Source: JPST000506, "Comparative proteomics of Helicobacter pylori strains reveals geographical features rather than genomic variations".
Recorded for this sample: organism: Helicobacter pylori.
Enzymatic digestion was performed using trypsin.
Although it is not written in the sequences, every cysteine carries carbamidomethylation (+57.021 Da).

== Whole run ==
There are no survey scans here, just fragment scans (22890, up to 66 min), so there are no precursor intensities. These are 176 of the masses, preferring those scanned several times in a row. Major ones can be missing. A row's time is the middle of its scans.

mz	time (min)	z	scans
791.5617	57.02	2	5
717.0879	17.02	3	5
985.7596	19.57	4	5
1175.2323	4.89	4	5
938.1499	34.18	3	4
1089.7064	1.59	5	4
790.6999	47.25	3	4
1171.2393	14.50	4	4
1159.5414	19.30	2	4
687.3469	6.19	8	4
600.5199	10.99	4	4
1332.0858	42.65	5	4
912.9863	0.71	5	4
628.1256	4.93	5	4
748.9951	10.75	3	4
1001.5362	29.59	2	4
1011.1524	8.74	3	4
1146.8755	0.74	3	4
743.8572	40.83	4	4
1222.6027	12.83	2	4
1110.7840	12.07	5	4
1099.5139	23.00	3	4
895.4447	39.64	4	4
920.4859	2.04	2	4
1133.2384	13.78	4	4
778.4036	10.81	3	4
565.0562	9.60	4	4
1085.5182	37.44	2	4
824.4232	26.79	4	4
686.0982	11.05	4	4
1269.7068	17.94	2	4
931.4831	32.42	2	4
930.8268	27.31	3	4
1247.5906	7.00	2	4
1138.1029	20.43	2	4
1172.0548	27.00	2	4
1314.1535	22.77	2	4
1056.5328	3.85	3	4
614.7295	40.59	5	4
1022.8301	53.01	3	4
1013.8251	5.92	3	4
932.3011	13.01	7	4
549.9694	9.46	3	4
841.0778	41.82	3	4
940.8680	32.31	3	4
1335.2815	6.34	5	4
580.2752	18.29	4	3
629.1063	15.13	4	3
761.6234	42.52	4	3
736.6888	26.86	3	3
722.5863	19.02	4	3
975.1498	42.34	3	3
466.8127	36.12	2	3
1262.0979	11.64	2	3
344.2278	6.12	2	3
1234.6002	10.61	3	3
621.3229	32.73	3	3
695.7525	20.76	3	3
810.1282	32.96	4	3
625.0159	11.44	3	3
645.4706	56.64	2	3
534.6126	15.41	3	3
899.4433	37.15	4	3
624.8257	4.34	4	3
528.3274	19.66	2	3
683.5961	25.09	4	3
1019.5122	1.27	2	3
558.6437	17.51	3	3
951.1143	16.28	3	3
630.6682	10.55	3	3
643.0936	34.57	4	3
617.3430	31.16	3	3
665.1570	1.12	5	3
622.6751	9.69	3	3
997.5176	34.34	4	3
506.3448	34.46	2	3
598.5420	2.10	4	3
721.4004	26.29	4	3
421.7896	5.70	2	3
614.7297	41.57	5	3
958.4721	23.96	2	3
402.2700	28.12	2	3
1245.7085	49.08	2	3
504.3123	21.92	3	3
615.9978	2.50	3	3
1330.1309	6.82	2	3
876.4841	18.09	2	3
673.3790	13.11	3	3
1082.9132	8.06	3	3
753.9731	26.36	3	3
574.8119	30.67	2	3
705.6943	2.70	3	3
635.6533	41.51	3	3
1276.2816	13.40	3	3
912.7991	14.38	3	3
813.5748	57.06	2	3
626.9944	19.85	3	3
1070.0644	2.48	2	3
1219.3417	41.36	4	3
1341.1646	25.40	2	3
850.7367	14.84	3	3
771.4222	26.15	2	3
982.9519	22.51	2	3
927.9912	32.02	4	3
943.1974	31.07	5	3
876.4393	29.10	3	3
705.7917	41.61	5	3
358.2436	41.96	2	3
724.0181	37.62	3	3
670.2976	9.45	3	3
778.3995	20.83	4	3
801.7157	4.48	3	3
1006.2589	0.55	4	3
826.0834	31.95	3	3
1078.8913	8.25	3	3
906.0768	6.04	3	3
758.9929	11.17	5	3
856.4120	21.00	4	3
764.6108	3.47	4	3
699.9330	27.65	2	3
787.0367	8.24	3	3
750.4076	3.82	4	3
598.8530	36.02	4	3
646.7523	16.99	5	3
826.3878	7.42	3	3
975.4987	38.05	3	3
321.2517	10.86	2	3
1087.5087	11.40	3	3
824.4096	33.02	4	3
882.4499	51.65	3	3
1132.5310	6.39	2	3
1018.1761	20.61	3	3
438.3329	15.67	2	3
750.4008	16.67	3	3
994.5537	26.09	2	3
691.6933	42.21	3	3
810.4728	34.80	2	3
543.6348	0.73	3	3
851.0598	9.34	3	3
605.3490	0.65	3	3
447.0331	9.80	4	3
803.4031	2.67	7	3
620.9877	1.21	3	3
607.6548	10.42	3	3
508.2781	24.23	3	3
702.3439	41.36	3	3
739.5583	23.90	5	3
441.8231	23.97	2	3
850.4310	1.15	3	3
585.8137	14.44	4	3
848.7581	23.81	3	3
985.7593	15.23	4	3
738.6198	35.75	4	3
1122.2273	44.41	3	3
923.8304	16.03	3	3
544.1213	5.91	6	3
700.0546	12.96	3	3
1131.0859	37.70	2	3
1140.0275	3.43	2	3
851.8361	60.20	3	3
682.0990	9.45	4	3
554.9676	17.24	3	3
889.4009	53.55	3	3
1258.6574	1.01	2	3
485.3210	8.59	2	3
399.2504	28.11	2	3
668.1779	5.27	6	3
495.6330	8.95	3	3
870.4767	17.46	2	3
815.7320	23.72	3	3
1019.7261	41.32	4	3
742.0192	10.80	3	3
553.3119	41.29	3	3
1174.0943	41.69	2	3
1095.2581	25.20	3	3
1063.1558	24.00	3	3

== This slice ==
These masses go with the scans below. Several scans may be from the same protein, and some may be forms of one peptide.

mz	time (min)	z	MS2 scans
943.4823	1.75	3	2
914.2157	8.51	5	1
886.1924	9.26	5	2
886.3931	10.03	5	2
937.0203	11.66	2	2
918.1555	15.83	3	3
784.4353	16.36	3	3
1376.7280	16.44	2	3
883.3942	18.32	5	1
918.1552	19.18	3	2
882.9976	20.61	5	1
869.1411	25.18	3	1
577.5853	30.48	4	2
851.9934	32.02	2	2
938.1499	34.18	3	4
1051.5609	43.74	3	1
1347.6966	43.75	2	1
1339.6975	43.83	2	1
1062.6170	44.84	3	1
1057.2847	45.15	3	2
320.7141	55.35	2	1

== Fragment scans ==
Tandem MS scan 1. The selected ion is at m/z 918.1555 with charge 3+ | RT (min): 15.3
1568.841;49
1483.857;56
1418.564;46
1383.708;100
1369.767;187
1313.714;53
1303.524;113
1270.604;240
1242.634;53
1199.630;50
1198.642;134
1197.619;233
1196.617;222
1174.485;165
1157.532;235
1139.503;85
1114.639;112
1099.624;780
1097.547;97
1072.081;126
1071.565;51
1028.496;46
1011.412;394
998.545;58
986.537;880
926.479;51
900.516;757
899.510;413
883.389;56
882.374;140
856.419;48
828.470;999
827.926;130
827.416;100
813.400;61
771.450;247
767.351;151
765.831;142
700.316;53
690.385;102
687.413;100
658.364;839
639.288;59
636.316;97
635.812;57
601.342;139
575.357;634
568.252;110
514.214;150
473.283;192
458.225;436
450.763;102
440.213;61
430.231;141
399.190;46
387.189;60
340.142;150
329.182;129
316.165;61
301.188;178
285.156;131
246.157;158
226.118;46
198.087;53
Putative IDs:
* ASSLEPSDVDSVILGNVLGAGLGQNIAR (90%)
Protein: Acetyl CoA acetyltransferase (BCM300_00725, A0A238GUZ9)
Fragment ions: 246.157 y2, 285.156 internal-LGN, 399.190 internal-PSDV, 473.283 y4, 514.214 internal-PSDVD, 601.342 y5, 658.364 y6, 771.450 y7, 828.470 y8, 899.510 y9

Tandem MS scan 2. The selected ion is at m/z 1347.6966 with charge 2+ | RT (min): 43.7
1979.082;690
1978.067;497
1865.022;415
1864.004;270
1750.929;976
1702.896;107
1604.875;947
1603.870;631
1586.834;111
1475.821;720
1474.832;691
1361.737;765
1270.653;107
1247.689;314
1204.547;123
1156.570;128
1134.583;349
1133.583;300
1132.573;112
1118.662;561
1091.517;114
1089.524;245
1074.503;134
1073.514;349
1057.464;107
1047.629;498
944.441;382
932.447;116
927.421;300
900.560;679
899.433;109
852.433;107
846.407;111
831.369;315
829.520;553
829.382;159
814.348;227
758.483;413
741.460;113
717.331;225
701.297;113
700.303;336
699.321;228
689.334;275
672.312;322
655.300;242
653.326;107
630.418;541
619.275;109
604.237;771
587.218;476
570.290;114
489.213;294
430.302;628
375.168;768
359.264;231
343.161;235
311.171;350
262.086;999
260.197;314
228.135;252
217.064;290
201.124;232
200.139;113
Putative IDs:
* M(+15.99)NLNDINLFELNEAFAAQSLAVLK (45%)
* M(+15.99)NLNDINLFELNEAFAAQSIAVLK (40%)
* M(+15.99)NINDINLFELNEAFAAQSIAVLK (10%)
Protein: Acetyl CoA acetyltransferase (BCM300_00725, A0A238GUZ9)
Fragment ions, assuming the first: 200.139 internal-NL-CO, 201.124 internal-SL, 228.135 internal-NL, 260.197 y2, 262.086 b2, 311.171 b3-CH4SO, 343.161 internal-LND, 359.264 y3, 375.168 b3, 430.302 y4, 489.213 b4, 587.218 b5-NH3, 604.237 b5, 630.418 y6, 653.326 b6-CH4SO, 689.334 a6, 699.321 b6-H2O, 700.303 b6-NH3, 717.331 b6, 741.460 y7-NH3, 758.483 y7, 814.348 b7-NH3, 829.520 y8, 831.369 b7, 900.560 y9, 927.421 b8-NH3, 944.441 b8, 1047.629 y10, 1073.514 b9-H2O, 1074.503 b9-NH3, 1091.517 b9, 1118.662 y11, 1156.570 b10-CH4SO, 1247.689 y12, 1361.737 y13, 1474.832 y14, 1586.834 y15-NH3, 1603.870 y15, 1604.875 y15 isotope, 1750.929 y16, 1864.004 y17, 1865.022 y17 isotope, 1978.067 y18, 1979.082 y18 isotope

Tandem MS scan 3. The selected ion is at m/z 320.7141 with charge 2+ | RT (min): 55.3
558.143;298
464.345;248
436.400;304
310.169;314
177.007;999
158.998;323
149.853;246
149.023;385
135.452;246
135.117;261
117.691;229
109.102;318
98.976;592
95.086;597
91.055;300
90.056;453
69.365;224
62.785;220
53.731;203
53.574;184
Putative IDs: no confident match

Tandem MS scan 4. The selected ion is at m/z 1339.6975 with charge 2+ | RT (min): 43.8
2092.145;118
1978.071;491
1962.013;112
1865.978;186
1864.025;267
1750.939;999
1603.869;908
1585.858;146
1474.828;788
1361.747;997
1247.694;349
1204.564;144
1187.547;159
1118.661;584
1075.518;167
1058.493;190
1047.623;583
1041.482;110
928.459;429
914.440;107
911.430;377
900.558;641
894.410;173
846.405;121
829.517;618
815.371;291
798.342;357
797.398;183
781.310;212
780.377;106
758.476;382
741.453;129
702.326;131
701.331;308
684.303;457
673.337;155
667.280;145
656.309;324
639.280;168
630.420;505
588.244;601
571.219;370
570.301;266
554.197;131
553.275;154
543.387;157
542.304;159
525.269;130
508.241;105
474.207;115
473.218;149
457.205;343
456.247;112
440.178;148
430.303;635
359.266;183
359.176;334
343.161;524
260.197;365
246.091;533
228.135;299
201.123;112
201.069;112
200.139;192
Putative IDs:
* MNLNDINLFELNEAFAAQSLAVLK (45%)
* MNLNDINLFELNEAFAAQSIAVLK (40%)
* MNINDINLFELNEAFAAQSIAVLK (10%)
Protein: Acetyl CoA acetyltransferase (BCM300_00725, A0A238GUZ9)
Fragment ions, assuming the first: 200.139 internal-NL-CO, 201.123 internal-SL, 228.135 internal-NL, 246.091 b2, 260.197 y2, 343.161 internal-LND, 359.176 b3, 359.266 y3, 430.303 y4, 456.247 internal-LNDI, 457.205 internal-NLND, 473.218 b4, 543.387 y5, 571.219 b5-NH3, 588.244 b5, 630.420 y6, 673.337 a6, 684.303 b6-NH3, 701.331 b6, 741.453 y7-NH3, 758.476 y7, 798.342 b7-NH3, 815.371 b7, 829.517 y8, 900.558 y9, 911.430 b8-NH3, 928.459 b8, 1047.623 y10, 1058.493 b9-NH3, 1075.518 b9, 1118.661 y11, 1187.547 b10-NH3, 1204.564 b10, 1247.694 y12, 1361.747 y13, 1474.828 y14, 1585.858 y15-H2O, 1603.869 y15, 1750.939 y16, 1864.025 y17, 1978.071 y18

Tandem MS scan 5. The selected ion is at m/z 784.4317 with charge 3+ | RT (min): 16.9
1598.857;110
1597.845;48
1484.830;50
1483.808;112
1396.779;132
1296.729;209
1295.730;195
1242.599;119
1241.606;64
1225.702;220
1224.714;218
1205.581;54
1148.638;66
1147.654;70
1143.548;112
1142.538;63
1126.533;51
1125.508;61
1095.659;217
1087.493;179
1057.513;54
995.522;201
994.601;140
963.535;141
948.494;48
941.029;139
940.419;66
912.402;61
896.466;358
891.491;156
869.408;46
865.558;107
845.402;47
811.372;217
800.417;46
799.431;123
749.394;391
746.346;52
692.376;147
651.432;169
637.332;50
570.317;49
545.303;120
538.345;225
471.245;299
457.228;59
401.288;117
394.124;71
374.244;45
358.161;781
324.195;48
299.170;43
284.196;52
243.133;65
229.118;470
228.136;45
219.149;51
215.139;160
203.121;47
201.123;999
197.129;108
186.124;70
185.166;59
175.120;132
Putative IDs:
* DIEIVAINSTAETETLLHLIR (50%)
* DIEIVAINSTAETETLLHLLR (50%)
Protein: a variant or close relative of Glyceraldehyde-3-phosphate dehydrogenase (AM496_01705, A0ABD4B6X4)
Fragment ions, assuming the first: 175.120 y1, 197.129 internal-TL-H2O, 201.123 a2, 215.139 internal-TL, 229.118 b2, 243.133 internal-IE, 284.196 internal-IVA, 358.161 b3, 374.244 y6-NH3++, 401.288 y3, 471.245 b4, 538.345 y4, 570.317 b5, 651.432 y5, 799.431 y14++, 865.558 y7, 891.491 y16++, 941.029 y17++, 994.601 y8, 1095.659 y9, 1295.730 y11, 1296.729 y11 isotope, 1396.779 y12, 1483.808 y13, 1597.845 y14
Likely interfering peptide: GVAANLEEDSVGVIVFGFGNNIK, 3+, precursor 783.74. Ions: 228.136 b3, 299.170 b4, 545.303 y5, 692.376 y6, 749.394 y7, 896.466 y8, 1142.538 b12, 1241.606 b13

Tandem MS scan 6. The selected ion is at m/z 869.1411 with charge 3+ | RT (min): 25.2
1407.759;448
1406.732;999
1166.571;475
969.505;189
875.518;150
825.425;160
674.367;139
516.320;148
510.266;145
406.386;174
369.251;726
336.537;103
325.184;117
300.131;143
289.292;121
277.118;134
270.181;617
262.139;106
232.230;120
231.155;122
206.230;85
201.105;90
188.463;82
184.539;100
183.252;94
Putative IDs: none found

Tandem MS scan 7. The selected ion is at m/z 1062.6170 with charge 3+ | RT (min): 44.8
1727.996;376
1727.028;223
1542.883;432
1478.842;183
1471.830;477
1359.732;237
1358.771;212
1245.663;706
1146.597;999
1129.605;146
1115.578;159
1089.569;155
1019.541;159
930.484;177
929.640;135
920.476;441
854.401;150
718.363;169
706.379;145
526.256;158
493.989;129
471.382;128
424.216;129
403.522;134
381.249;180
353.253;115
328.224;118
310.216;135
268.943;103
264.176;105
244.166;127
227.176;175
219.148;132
Putative IDs:
* LITASSFVETLALIAIALLVGTFLSHLM(+15.99)PK (90%)
Protein: Sodium/glutamate symporter (gltS, A0A238GX23)
Fragment ions: 227.176 b2, 244.166 y2, 310.216 b3-H2O, 328.224 b3, 381.249 b4-H2O, 930.484 b9-H2O, 1089.569 y9, 1146.597 y10, 1245.663 y11, 1358.771 y12, 1471.830 y13, 1542.883 y14

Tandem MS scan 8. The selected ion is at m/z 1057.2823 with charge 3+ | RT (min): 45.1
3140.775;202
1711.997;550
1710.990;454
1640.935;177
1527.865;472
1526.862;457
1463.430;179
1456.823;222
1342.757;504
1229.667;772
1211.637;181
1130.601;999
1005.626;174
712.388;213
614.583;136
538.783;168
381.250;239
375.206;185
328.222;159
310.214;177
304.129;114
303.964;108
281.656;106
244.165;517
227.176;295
Compared with scan 7, this peptide measures about 16.00 Da lighter. Shared peaks include that scan's b2, b3 and y2. Shifted by that mass: scan 7's y10 to 1130.601, y11 to 1229.667, y12 to 1342.757, y14 to 1526.862.
Putative IDs:
* LITASSFVETLALIAIALLVGTFLSHLMPK (90%)
Protein: Sodium/glutamate symporter (gltS, A0A238GX23)
Fragment ions: 227.176 b2, 244.165 y2, 310.214 b3-H2O, 328.222 b3, 375.206 y3, 381.250 b4-H2O, 712.388 y6, 1130.601 y10, 1211.637 y11-H2O, 1229.667 y11, 1342.757 y12, 1526.862 y14, 1527.865 y14 isotope, 1710.990 y16, 1711.997 y16 isotope

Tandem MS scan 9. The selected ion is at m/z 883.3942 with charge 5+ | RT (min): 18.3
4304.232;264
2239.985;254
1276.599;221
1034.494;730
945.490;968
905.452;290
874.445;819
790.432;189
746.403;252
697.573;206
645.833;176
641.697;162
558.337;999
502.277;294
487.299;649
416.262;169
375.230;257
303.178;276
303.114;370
Putative IDs:
* MGNANM(+15.99)IDSMVHDGLWDAFNDYHM(+15.99)GITADNVAQAYHISR (20%)
* MGNANM(+15.99)IDSM(+15.99)VHDGLWDAFNDYHMGITADNVAQAYHISR (20%)
* MGNANMIDSM(+15.99)VHDGLWDAFNDYHM(+15.99)GITADNVAQAYHISR (15%)
* none of these (45%)
Protein: a variant or close relative of Acetyl CoA acetyltransferase (BCM300_00725, A0A238GUZ9), if the peptide is right
Fragment ions, assuming the first: 303.114 b3, 375.230 y3, 746.403 y6, 874.445 y7, 945.490 y8

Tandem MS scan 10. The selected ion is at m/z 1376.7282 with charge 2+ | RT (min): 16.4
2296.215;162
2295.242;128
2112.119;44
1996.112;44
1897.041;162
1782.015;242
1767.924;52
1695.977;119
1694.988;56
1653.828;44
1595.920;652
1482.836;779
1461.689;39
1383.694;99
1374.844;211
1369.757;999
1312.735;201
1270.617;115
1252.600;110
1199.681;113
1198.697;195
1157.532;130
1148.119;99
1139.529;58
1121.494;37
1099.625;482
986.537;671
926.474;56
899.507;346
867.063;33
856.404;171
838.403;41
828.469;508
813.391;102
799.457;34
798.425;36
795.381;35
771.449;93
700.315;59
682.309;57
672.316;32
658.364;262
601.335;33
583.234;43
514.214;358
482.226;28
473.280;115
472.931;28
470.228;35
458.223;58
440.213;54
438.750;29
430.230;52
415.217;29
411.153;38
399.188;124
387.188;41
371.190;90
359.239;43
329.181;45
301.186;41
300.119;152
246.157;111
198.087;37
Same neutral mass as scan 1, at another charge. Recurring here: that scan's y2, y4, y6, y7, y8 and y9.
Putative IDs:
* ASSLEPSDVDSVILGNVLGAGLGQNIAR (80%)
* none of these (20%)
Protein: Acetyl CoA acetyltransferase (BCM300_00725, A0A238GUZ9), if the peptide is right
Fragment ions: 246.157 y2, 359.239 y3, 470.228 b5-H2O, 473.280 y4, 658.364 y6, 672.316 b7, 771.449 y7, 828.469 y8, 899.507 y9

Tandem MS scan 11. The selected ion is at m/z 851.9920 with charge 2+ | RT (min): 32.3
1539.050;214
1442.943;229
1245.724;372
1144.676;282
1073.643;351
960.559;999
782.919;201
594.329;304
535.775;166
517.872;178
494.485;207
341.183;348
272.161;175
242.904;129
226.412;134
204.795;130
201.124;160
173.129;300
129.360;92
Putative IDs:
* SLASVTAIGAIASLVAMK (90%)
Protein: Ubiquinol-cytochrome c reductase iron-sulfur subunit (BIZ48_02200, A0A0L0PLF0)
Fragment ions: 173.129 a2, 201.124 b2, 272.161 b3, 341.183 b4-H2O, 960.559 y10, 1073.643 y11, 1144.676 y12, 1245.724 y13

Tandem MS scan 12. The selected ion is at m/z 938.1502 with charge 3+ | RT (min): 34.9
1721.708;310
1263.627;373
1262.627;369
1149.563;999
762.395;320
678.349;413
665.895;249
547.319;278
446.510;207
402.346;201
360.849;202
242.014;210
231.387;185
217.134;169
Putative IDs:
* LVSSDFISSPFSAIVIDDQIMTIGEK (30%)
* LVSSDFISSPFSAVIIDDQIMTIGEK (25%)
* none of these (45%)
Protein: Glyceraldehyde-3-phosphate dehydrogenase (AM496_01705, A0ABD4B6X4), if the peptide is right
Fragment ions, assuming the first: 547.319 y5, 678.349 y6, 762.395 b7, 1149.563 y10, 1262.627 y11, 1263.627 y11 isotope

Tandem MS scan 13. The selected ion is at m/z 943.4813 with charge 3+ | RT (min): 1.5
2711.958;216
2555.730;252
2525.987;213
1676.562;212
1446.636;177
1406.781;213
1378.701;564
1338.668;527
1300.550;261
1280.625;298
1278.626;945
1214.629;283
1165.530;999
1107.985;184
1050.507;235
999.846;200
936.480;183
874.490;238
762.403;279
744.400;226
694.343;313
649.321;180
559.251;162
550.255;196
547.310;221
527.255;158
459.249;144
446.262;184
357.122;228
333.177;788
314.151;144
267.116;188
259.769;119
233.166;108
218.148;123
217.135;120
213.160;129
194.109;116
Putative IDs:
* LVSSDFISSPFSAIVIDDQIM(+15.99)TIGEK (55%)
* LVSSDFISSPFSAVIIDDQIM(+15.99)TIGEK (35%)
Protein: Glyceraldehyde-3-phosphate dehydrogenase (AM496_01705, A0ABD4B6X4), if the peptide is right
Fragment ions, assuming the first: 213.160 b2, 333.177 y3, 446.262 y4, 547.310 y5, 649.321 b6, 694.343 y6, 744.400 b7-H2O, 762.403 b7, 1050.507 y9, 1214.629 y11-CH4SO, 1278.626 y11, 1338.668 b13

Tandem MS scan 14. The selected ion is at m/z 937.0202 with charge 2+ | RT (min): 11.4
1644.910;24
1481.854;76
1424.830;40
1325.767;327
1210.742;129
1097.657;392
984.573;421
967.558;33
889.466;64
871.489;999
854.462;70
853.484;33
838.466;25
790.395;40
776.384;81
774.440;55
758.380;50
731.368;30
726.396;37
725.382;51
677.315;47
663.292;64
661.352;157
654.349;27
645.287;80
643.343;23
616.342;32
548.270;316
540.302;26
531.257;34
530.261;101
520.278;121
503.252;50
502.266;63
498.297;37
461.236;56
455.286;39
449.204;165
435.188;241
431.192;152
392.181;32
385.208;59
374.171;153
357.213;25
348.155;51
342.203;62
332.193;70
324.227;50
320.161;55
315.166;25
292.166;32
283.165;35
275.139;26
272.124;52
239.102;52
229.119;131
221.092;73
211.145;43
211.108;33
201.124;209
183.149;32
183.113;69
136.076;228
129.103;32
Putative IDs: unidentified

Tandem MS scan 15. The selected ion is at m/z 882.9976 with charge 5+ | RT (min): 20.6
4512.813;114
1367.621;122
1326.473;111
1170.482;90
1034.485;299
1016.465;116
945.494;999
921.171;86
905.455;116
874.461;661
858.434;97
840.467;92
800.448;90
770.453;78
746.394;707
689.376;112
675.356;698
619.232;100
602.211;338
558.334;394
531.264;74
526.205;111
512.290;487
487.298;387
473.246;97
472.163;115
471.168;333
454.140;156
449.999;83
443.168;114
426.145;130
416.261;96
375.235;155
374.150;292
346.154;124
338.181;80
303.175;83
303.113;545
Putative IDs:
* MGNANMIDSMIHDGLWDAFNDYHM(+15.99)GITADNVAQAYHISR (30%)
* MGNANMIDSM(+15.99)IHDGLWDAFNDYHMGITADNVAQAYHISR (25%)
* none of these (45%)
Protein: Acetyl CoA acetyltransferase (BCM300_00725, A0A238GUZ9), if the peptide is right
Fragment ions, assuming the first: 303.113 b3, 338.181 y5++, 346.154 a4, 374.150 b4, 375.235 y3, 471.168 b5-NH3, 473.246 y8++, 512.290 y4, 602.211 b6-NH3, 619.232 b6, 675.356 y5, 746.394 y6, 874.461 y7, 945.494 y8

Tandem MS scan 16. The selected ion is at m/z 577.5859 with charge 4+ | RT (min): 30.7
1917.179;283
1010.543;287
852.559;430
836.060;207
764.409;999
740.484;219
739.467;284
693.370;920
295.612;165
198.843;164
Putative IDs:
* LVVKDLALFAGGLFVAGFDAKR (60%)
* none of these (40%)
Protein: DUF417 domain-containing protein (F7209_03585, A0ABD6HTA9), if the peptide is right
Fragment ions: 693.370 y6, 739.467 b7, 764.409 y7, 852.559 b8, 1010.543 y9

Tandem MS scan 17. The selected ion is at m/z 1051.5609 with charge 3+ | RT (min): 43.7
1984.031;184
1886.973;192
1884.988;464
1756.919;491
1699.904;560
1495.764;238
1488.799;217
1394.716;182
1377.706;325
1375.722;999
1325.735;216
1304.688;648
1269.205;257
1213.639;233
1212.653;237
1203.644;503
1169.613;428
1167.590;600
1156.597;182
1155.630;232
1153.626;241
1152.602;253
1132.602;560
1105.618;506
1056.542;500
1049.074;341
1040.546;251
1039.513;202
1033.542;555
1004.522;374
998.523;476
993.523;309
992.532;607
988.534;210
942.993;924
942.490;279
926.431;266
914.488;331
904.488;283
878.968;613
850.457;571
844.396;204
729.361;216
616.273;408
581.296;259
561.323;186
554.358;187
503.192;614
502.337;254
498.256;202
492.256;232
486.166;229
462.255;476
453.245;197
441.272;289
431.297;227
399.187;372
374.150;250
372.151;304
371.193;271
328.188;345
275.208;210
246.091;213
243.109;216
Putative IDs:
* MNQEILDVLIVGAGPGGIATAVECEIAGVKK (99%)
Protein: NAD(P)/FAD-dependent oxidoreductase (RGC63_01640, A0AAW9KP34)
Fragment ions: 243.109 internal-NQ, 246.091 b2, 275.208 y2, 328.188 internal-LDV, 371.193 internal-QEI, 372.151 internal-NQE, 374.150 b3, 431.297 y4, 441.272 internal-ILDV, 486.166 b4-NH3, 502.337 y5, 503.192 b4, 616.273 b5, 729.361 b6, 844.396 b7, 850.457 y17++, 878.968 y18++, 904.488 y8, 914.488 y19++, 926.431 b8-NH3, 942.993 y20++, 992.532 y21++, 1033.542 y9, 1039.513 b9-NH3, 1040.546 y22-NH3++, 1049.074 y22++, 1056.542 b9, 1105.618 y23++, 1132.602 y10, 1152.602 b10-NH3, 1169.613 b10, 1203.644 y11, 1212.653 y25++, 1269.205 y26++, 1304.688 y12, 1375.722 y13, 1488.799 y14, 1699.904 y17, 1756.919 y18, 1884.988 y20, 1984.031 y21

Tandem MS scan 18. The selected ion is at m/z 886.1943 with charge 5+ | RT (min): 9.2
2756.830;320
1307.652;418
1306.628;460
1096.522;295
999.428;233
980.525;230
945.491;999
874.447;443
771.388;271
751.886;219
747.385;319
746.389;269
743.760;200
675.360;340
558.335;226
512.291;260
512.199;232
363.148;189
Putative IDs:
* MGNANM(+15.99)IDSMIHDGLWDAFNDYHM(+15.99)GITADNVAQAYHISR (10%)
* MGNANM(+15.99)IDSM(+15.99)IHDGLWDAFNDYHMGITADNVAQAYHISR (10%)
* MGNANMIDSM(+15.99)IHDGLWDAFNDYHM(+15.99)GITADNVAQAYHISR (10%)
* M(+15.99)GNANM(+15.99)IDSMIHDGLWDAFNDYHMGITADNVAQAYHISR (5%)
* none of these (65%)
Protein: Acetyl CoA acetyltransferase (BCM300_00725, A0A238GUZ9), if the peptide is right
Fragment ions, assuming the first: 512.291 y4, 675.360 y5, 746.389 y6, 771.388 y14-NH3++, 874.447 y7, 945.491 y8

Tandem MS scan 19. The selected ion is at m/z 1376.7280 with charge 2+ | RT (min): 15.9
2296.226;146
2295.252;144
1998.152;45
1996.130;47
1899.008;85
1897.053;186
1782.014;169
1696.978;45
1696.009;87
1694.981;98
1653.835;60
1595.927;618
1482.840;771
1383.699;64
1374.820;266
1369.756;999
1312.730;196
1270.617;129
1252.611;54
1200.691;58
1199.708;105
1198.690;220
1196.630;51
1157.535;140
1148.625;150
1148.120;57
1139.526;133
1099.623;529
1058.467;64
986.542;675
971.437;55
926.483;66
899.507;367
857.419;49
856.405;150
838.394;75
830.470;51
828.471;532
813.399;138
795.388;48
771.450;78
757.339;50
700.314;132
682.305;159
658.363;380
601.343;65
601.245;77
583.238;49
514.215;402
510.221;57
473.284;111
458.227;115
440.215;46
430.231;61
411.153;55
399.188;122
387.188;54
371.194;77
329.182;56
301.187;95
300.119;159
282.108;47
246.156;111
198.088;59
Same neutral mass as scan 1, at another charge. Recurring here: scan 1's y2, y4, y5, y6, y7, y8 and y9.
Putative IDs:
* ASSLEPSDVDSVILGNVLGAGLGQNIAR (80%)
* none of these (20%)
Protein: Acetyl CoA acetyltransferase (BCM300_00725, A0A238GUZ9), if the peptide is right
Fragment ions: 246.156 y2, 473.284 y4, 601.343 y5, 658.363 y6, 771.450 y7, 828.471 y8, 899.507 y9

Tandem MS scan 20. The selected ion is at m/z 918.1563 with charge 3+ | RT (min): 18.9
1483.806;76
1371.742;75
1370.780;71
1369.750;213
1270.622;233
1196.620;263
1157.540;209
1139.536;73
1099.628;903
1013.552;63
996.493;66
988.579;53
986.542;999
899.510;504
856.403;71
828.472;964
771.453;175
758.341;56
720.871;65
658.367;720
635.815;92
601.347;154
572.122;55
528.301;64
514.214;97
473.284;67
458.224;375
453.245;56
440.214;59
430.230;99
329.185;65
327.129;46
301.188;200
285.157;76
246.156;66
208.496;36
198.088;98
Same precursor as scan 1, but 4 min later. Recurring here: scan 1's y2, y4, y5, y6, y7, y8 and y9.
Putative IDs:
* ASSLEPSDVDSVILGNVLGAGLGQNIAR (90%)
Protein: Acetyl CoA acetyltransferase (BCM300_00725, A0A238GUZ9)
Fragment ions: 246.156 y2, 285.157 internal-LGN, 473.284 y4, 514.214 internal-PSDVD, 601.347 y5, 658.367 y6, 771.453 y7, 828.472 y8, 899.510 y9

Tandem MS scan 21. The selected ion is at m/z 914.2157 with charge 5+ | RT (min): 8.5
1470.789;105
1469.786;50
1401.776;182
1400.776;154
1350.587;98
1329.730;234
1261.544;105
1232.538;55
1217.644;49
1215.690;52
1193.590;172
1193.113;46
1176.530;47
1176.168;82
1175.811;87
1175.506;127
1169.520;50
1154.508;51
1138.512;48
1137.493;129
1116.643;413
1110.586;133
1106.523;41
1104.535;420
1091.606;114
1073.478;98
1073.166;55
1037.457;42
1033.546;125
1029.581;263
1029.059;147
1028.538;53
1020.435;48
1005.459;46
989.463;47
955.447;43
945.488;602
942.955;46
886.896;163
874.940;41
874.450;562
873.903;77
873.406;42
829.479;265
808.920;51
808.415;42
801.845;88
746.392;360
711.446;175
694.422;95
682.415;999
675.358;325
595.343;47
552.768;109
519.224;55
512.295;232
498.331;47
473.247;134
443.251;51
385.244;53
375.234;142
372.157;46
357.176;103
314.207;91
Putative IDs:
* RMGNANM(+15.99)IDSMIHDGLWDAFNDYHMGITADNVAQAYHISR (50%)
* RMGNANMIDSM(+15.99)IHDGLWDAFNDYHMGITADNVAQAYHISR (25%)
* RM(+15.99)GNANMIDSMIHDGLWDAFNDYHMGITADNVAQAYHISR (15%)
Protein: Acetyl CoA acetyltransferase (BCM300_00725, A0A238GUZ9)
Fragment ions, assuming the first: 375.234 y3, 473.247 y8++, 512.295 y4, 675.358 y5, 746.392 y6, 801.845 b14++, 808.415 y15++, 808.920 y15++ isotope, 874.450 y7, 886.896 b16++, 945.488 y8, 1037.457 b18++, 1073.166 y28+++, 1137.493 b20-H2O++, 1138.512 y20++, 1350.587 b12

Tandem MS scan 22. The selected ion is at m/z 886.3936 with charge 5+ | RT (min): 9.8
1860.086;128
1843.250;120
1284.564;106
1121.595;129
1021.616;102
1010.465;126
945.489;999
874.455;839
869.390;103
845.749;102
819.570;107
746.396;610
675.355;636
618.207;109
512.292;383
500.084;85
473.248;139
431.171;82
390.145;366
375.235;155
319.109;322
Putative IDs:
* MGNTN(+0.98)MIDSMIHDGLWDAFNDYHMGITADNVAQAYHISR at M+2 (15%)
* MGN(+0.98)TNMIDSMIHDGLWDAFNDYHMGITADNVAQAYHISR at M+2 (15%)
* MGNTNMIDSMIHDGLWDAFN(+0.98)DYHMGITADNVAQAYHISR at M+2 (15%)
* MGNTNMIDSMIHDGLWDAFNDYHMGITADN(+0.98)VAQAYHISR at M+2 (10%)
* none of these (45%)
Protein: a variant or close relative of Acetyl CoA acetyltransferase (BCM300_00725, A0A238GUZ9), if the peptide is right
Fragment ions, assuming the first: 375.235 y3, 473.248 y8++, 512.292 y4, 675.355 y5, 746.396 y6, 874.455 y7, 945.489 y8

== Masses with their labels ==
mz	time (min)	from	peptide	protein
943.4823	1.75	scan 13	LVSSDFISSPFSAIVIDDQIM(+15.99)TIGEK (uncertain)	Glyceraldehyde-3-phosphate dehydrogenase (A0ABD4B6X4), if the peptide is right
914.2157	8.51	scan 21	RMGNANM(+15.99)IDSMIHDGLWDAFNDYHMGITADNVAQAYHISR (site uncertain)	Acetyl CoA acetyltransferase (A0A238GUZ9)
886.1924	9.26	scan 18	MGNANM(+15.99)IDSMIHDGLWDAFNDYHM(+15.99)GITADNVAQAYHISR (only a guess)	Acetyl CoA acetyltransferase (A0A238GUZ9), if the peptide is right
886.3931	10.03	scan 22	MGNTN(+0.98)MIDSMIHDGLWDAFNDYHMGITADNVAQAYHISR at M+2 (only a guess)	a variant or close relative of Acetyl CoA acetyltransferase (A0A238GUZ9), if the peptide is right
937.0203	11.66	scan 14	unlabelled	-
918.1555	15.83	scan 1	ASSLEPSDVDSVILGNVLGAGLGQNIAR	Acetyl CoA acetyltransferase (A0A238GUZ9)
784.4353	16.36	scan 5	DIEIVAINSTAETETLLHLIR (I or L uncertain)	a variant or close relative of Glyceraldehyde-3-phosphate dehydrogenase (A0ABD4B6X4)
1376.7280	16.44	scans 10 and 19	ASSLEPSDVDSVILGNVLGAGLGQNIAR (uncertain)	Acetyl CoA acetyltransferase (A0A238GUZ9), if the peptide is right
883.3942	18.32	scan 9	MGNANM(+15.99)IDSMVHDGLWDAFNDYHM(+15.99)GITADNVAQAYHISR (only a guess)	a variant or close relative of Acetyl CoA acetyltransferase (A0A238GUZ9), if the peptide is right
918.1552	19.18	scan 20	ASSLEPSDVDSVILGNVLGAGLGQNIAR	Acetyl CoA acetyltransferase (A0A238GUZ9)
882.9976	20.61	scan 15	MGNANMIDSMIHDGLWDAFNDYHM(+15.99)GITADNVAQAYHISR (only a guess)	Acetyl CoA acetyltransferase (A0A238GUZ9), if the peptide is right
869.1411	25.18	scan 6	unlabelled	-
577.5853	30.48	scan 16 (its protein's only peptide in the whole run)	LVVKDLALFAGGLFVAGFDAKR (uncertain)	DUF417 domain-containing protein (A0ABD6HTA9), if the peptide is right (rests on one peptide)
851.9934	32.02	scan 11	SLASVTAIGAIASLVAMK	Ubiquinol-cytochrome c reductase iron-sulfur subunit (A0A0L0PLF0)
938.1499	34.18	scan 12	LVSSDFISSPFSAIVIDDQIMTIGEK (only a guess)	Glyceraldehyde-3-phosphate dehydrogenase (A0ABD4B6X4), if the peptide is right
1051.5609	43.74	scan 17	MNQEILDVLIVGAGPGGIATAVECEIAGVKK	NAD(P)/FAD-dependent oxidoreductase (A0AAW9KP34)
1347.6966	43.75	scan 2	M(+15.99)NLNDINLFELNEAFAAQSLAVLK (I or L uncertain)	Acetyl CoA acetyltransferase (A0A238GUZ9)
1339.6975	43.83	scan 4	MNLNDINLFELNEAFAAQSLAVLK (I or L uncertain)	Acetyl CoA acetyltransferase (A0A238GUZ9)
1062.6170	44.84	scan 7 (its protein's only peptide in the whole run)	LITASSFVETLALIAIALLVGTFLSHLM(+15.99)PK	gltS (rests on one peptide)
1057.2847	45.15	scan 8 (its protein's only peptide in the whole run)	LITASSFVETLALIAIALLVGTFLSHLMPK	gltS (rests on one peptide)
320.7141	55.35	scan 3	unlabelled	-

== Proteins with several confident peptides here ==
- Scans 1, 2, 4, 20 and 21: 3 peptides of Acetyl CoA acetyltransferase (BCM300_00725, A0A238GUZ9). These scans cover residues 40-67, 133-172 and 304-327 of its 391 residues. Scans 9, 10, 15, 18, 19 and 22 may belong here too.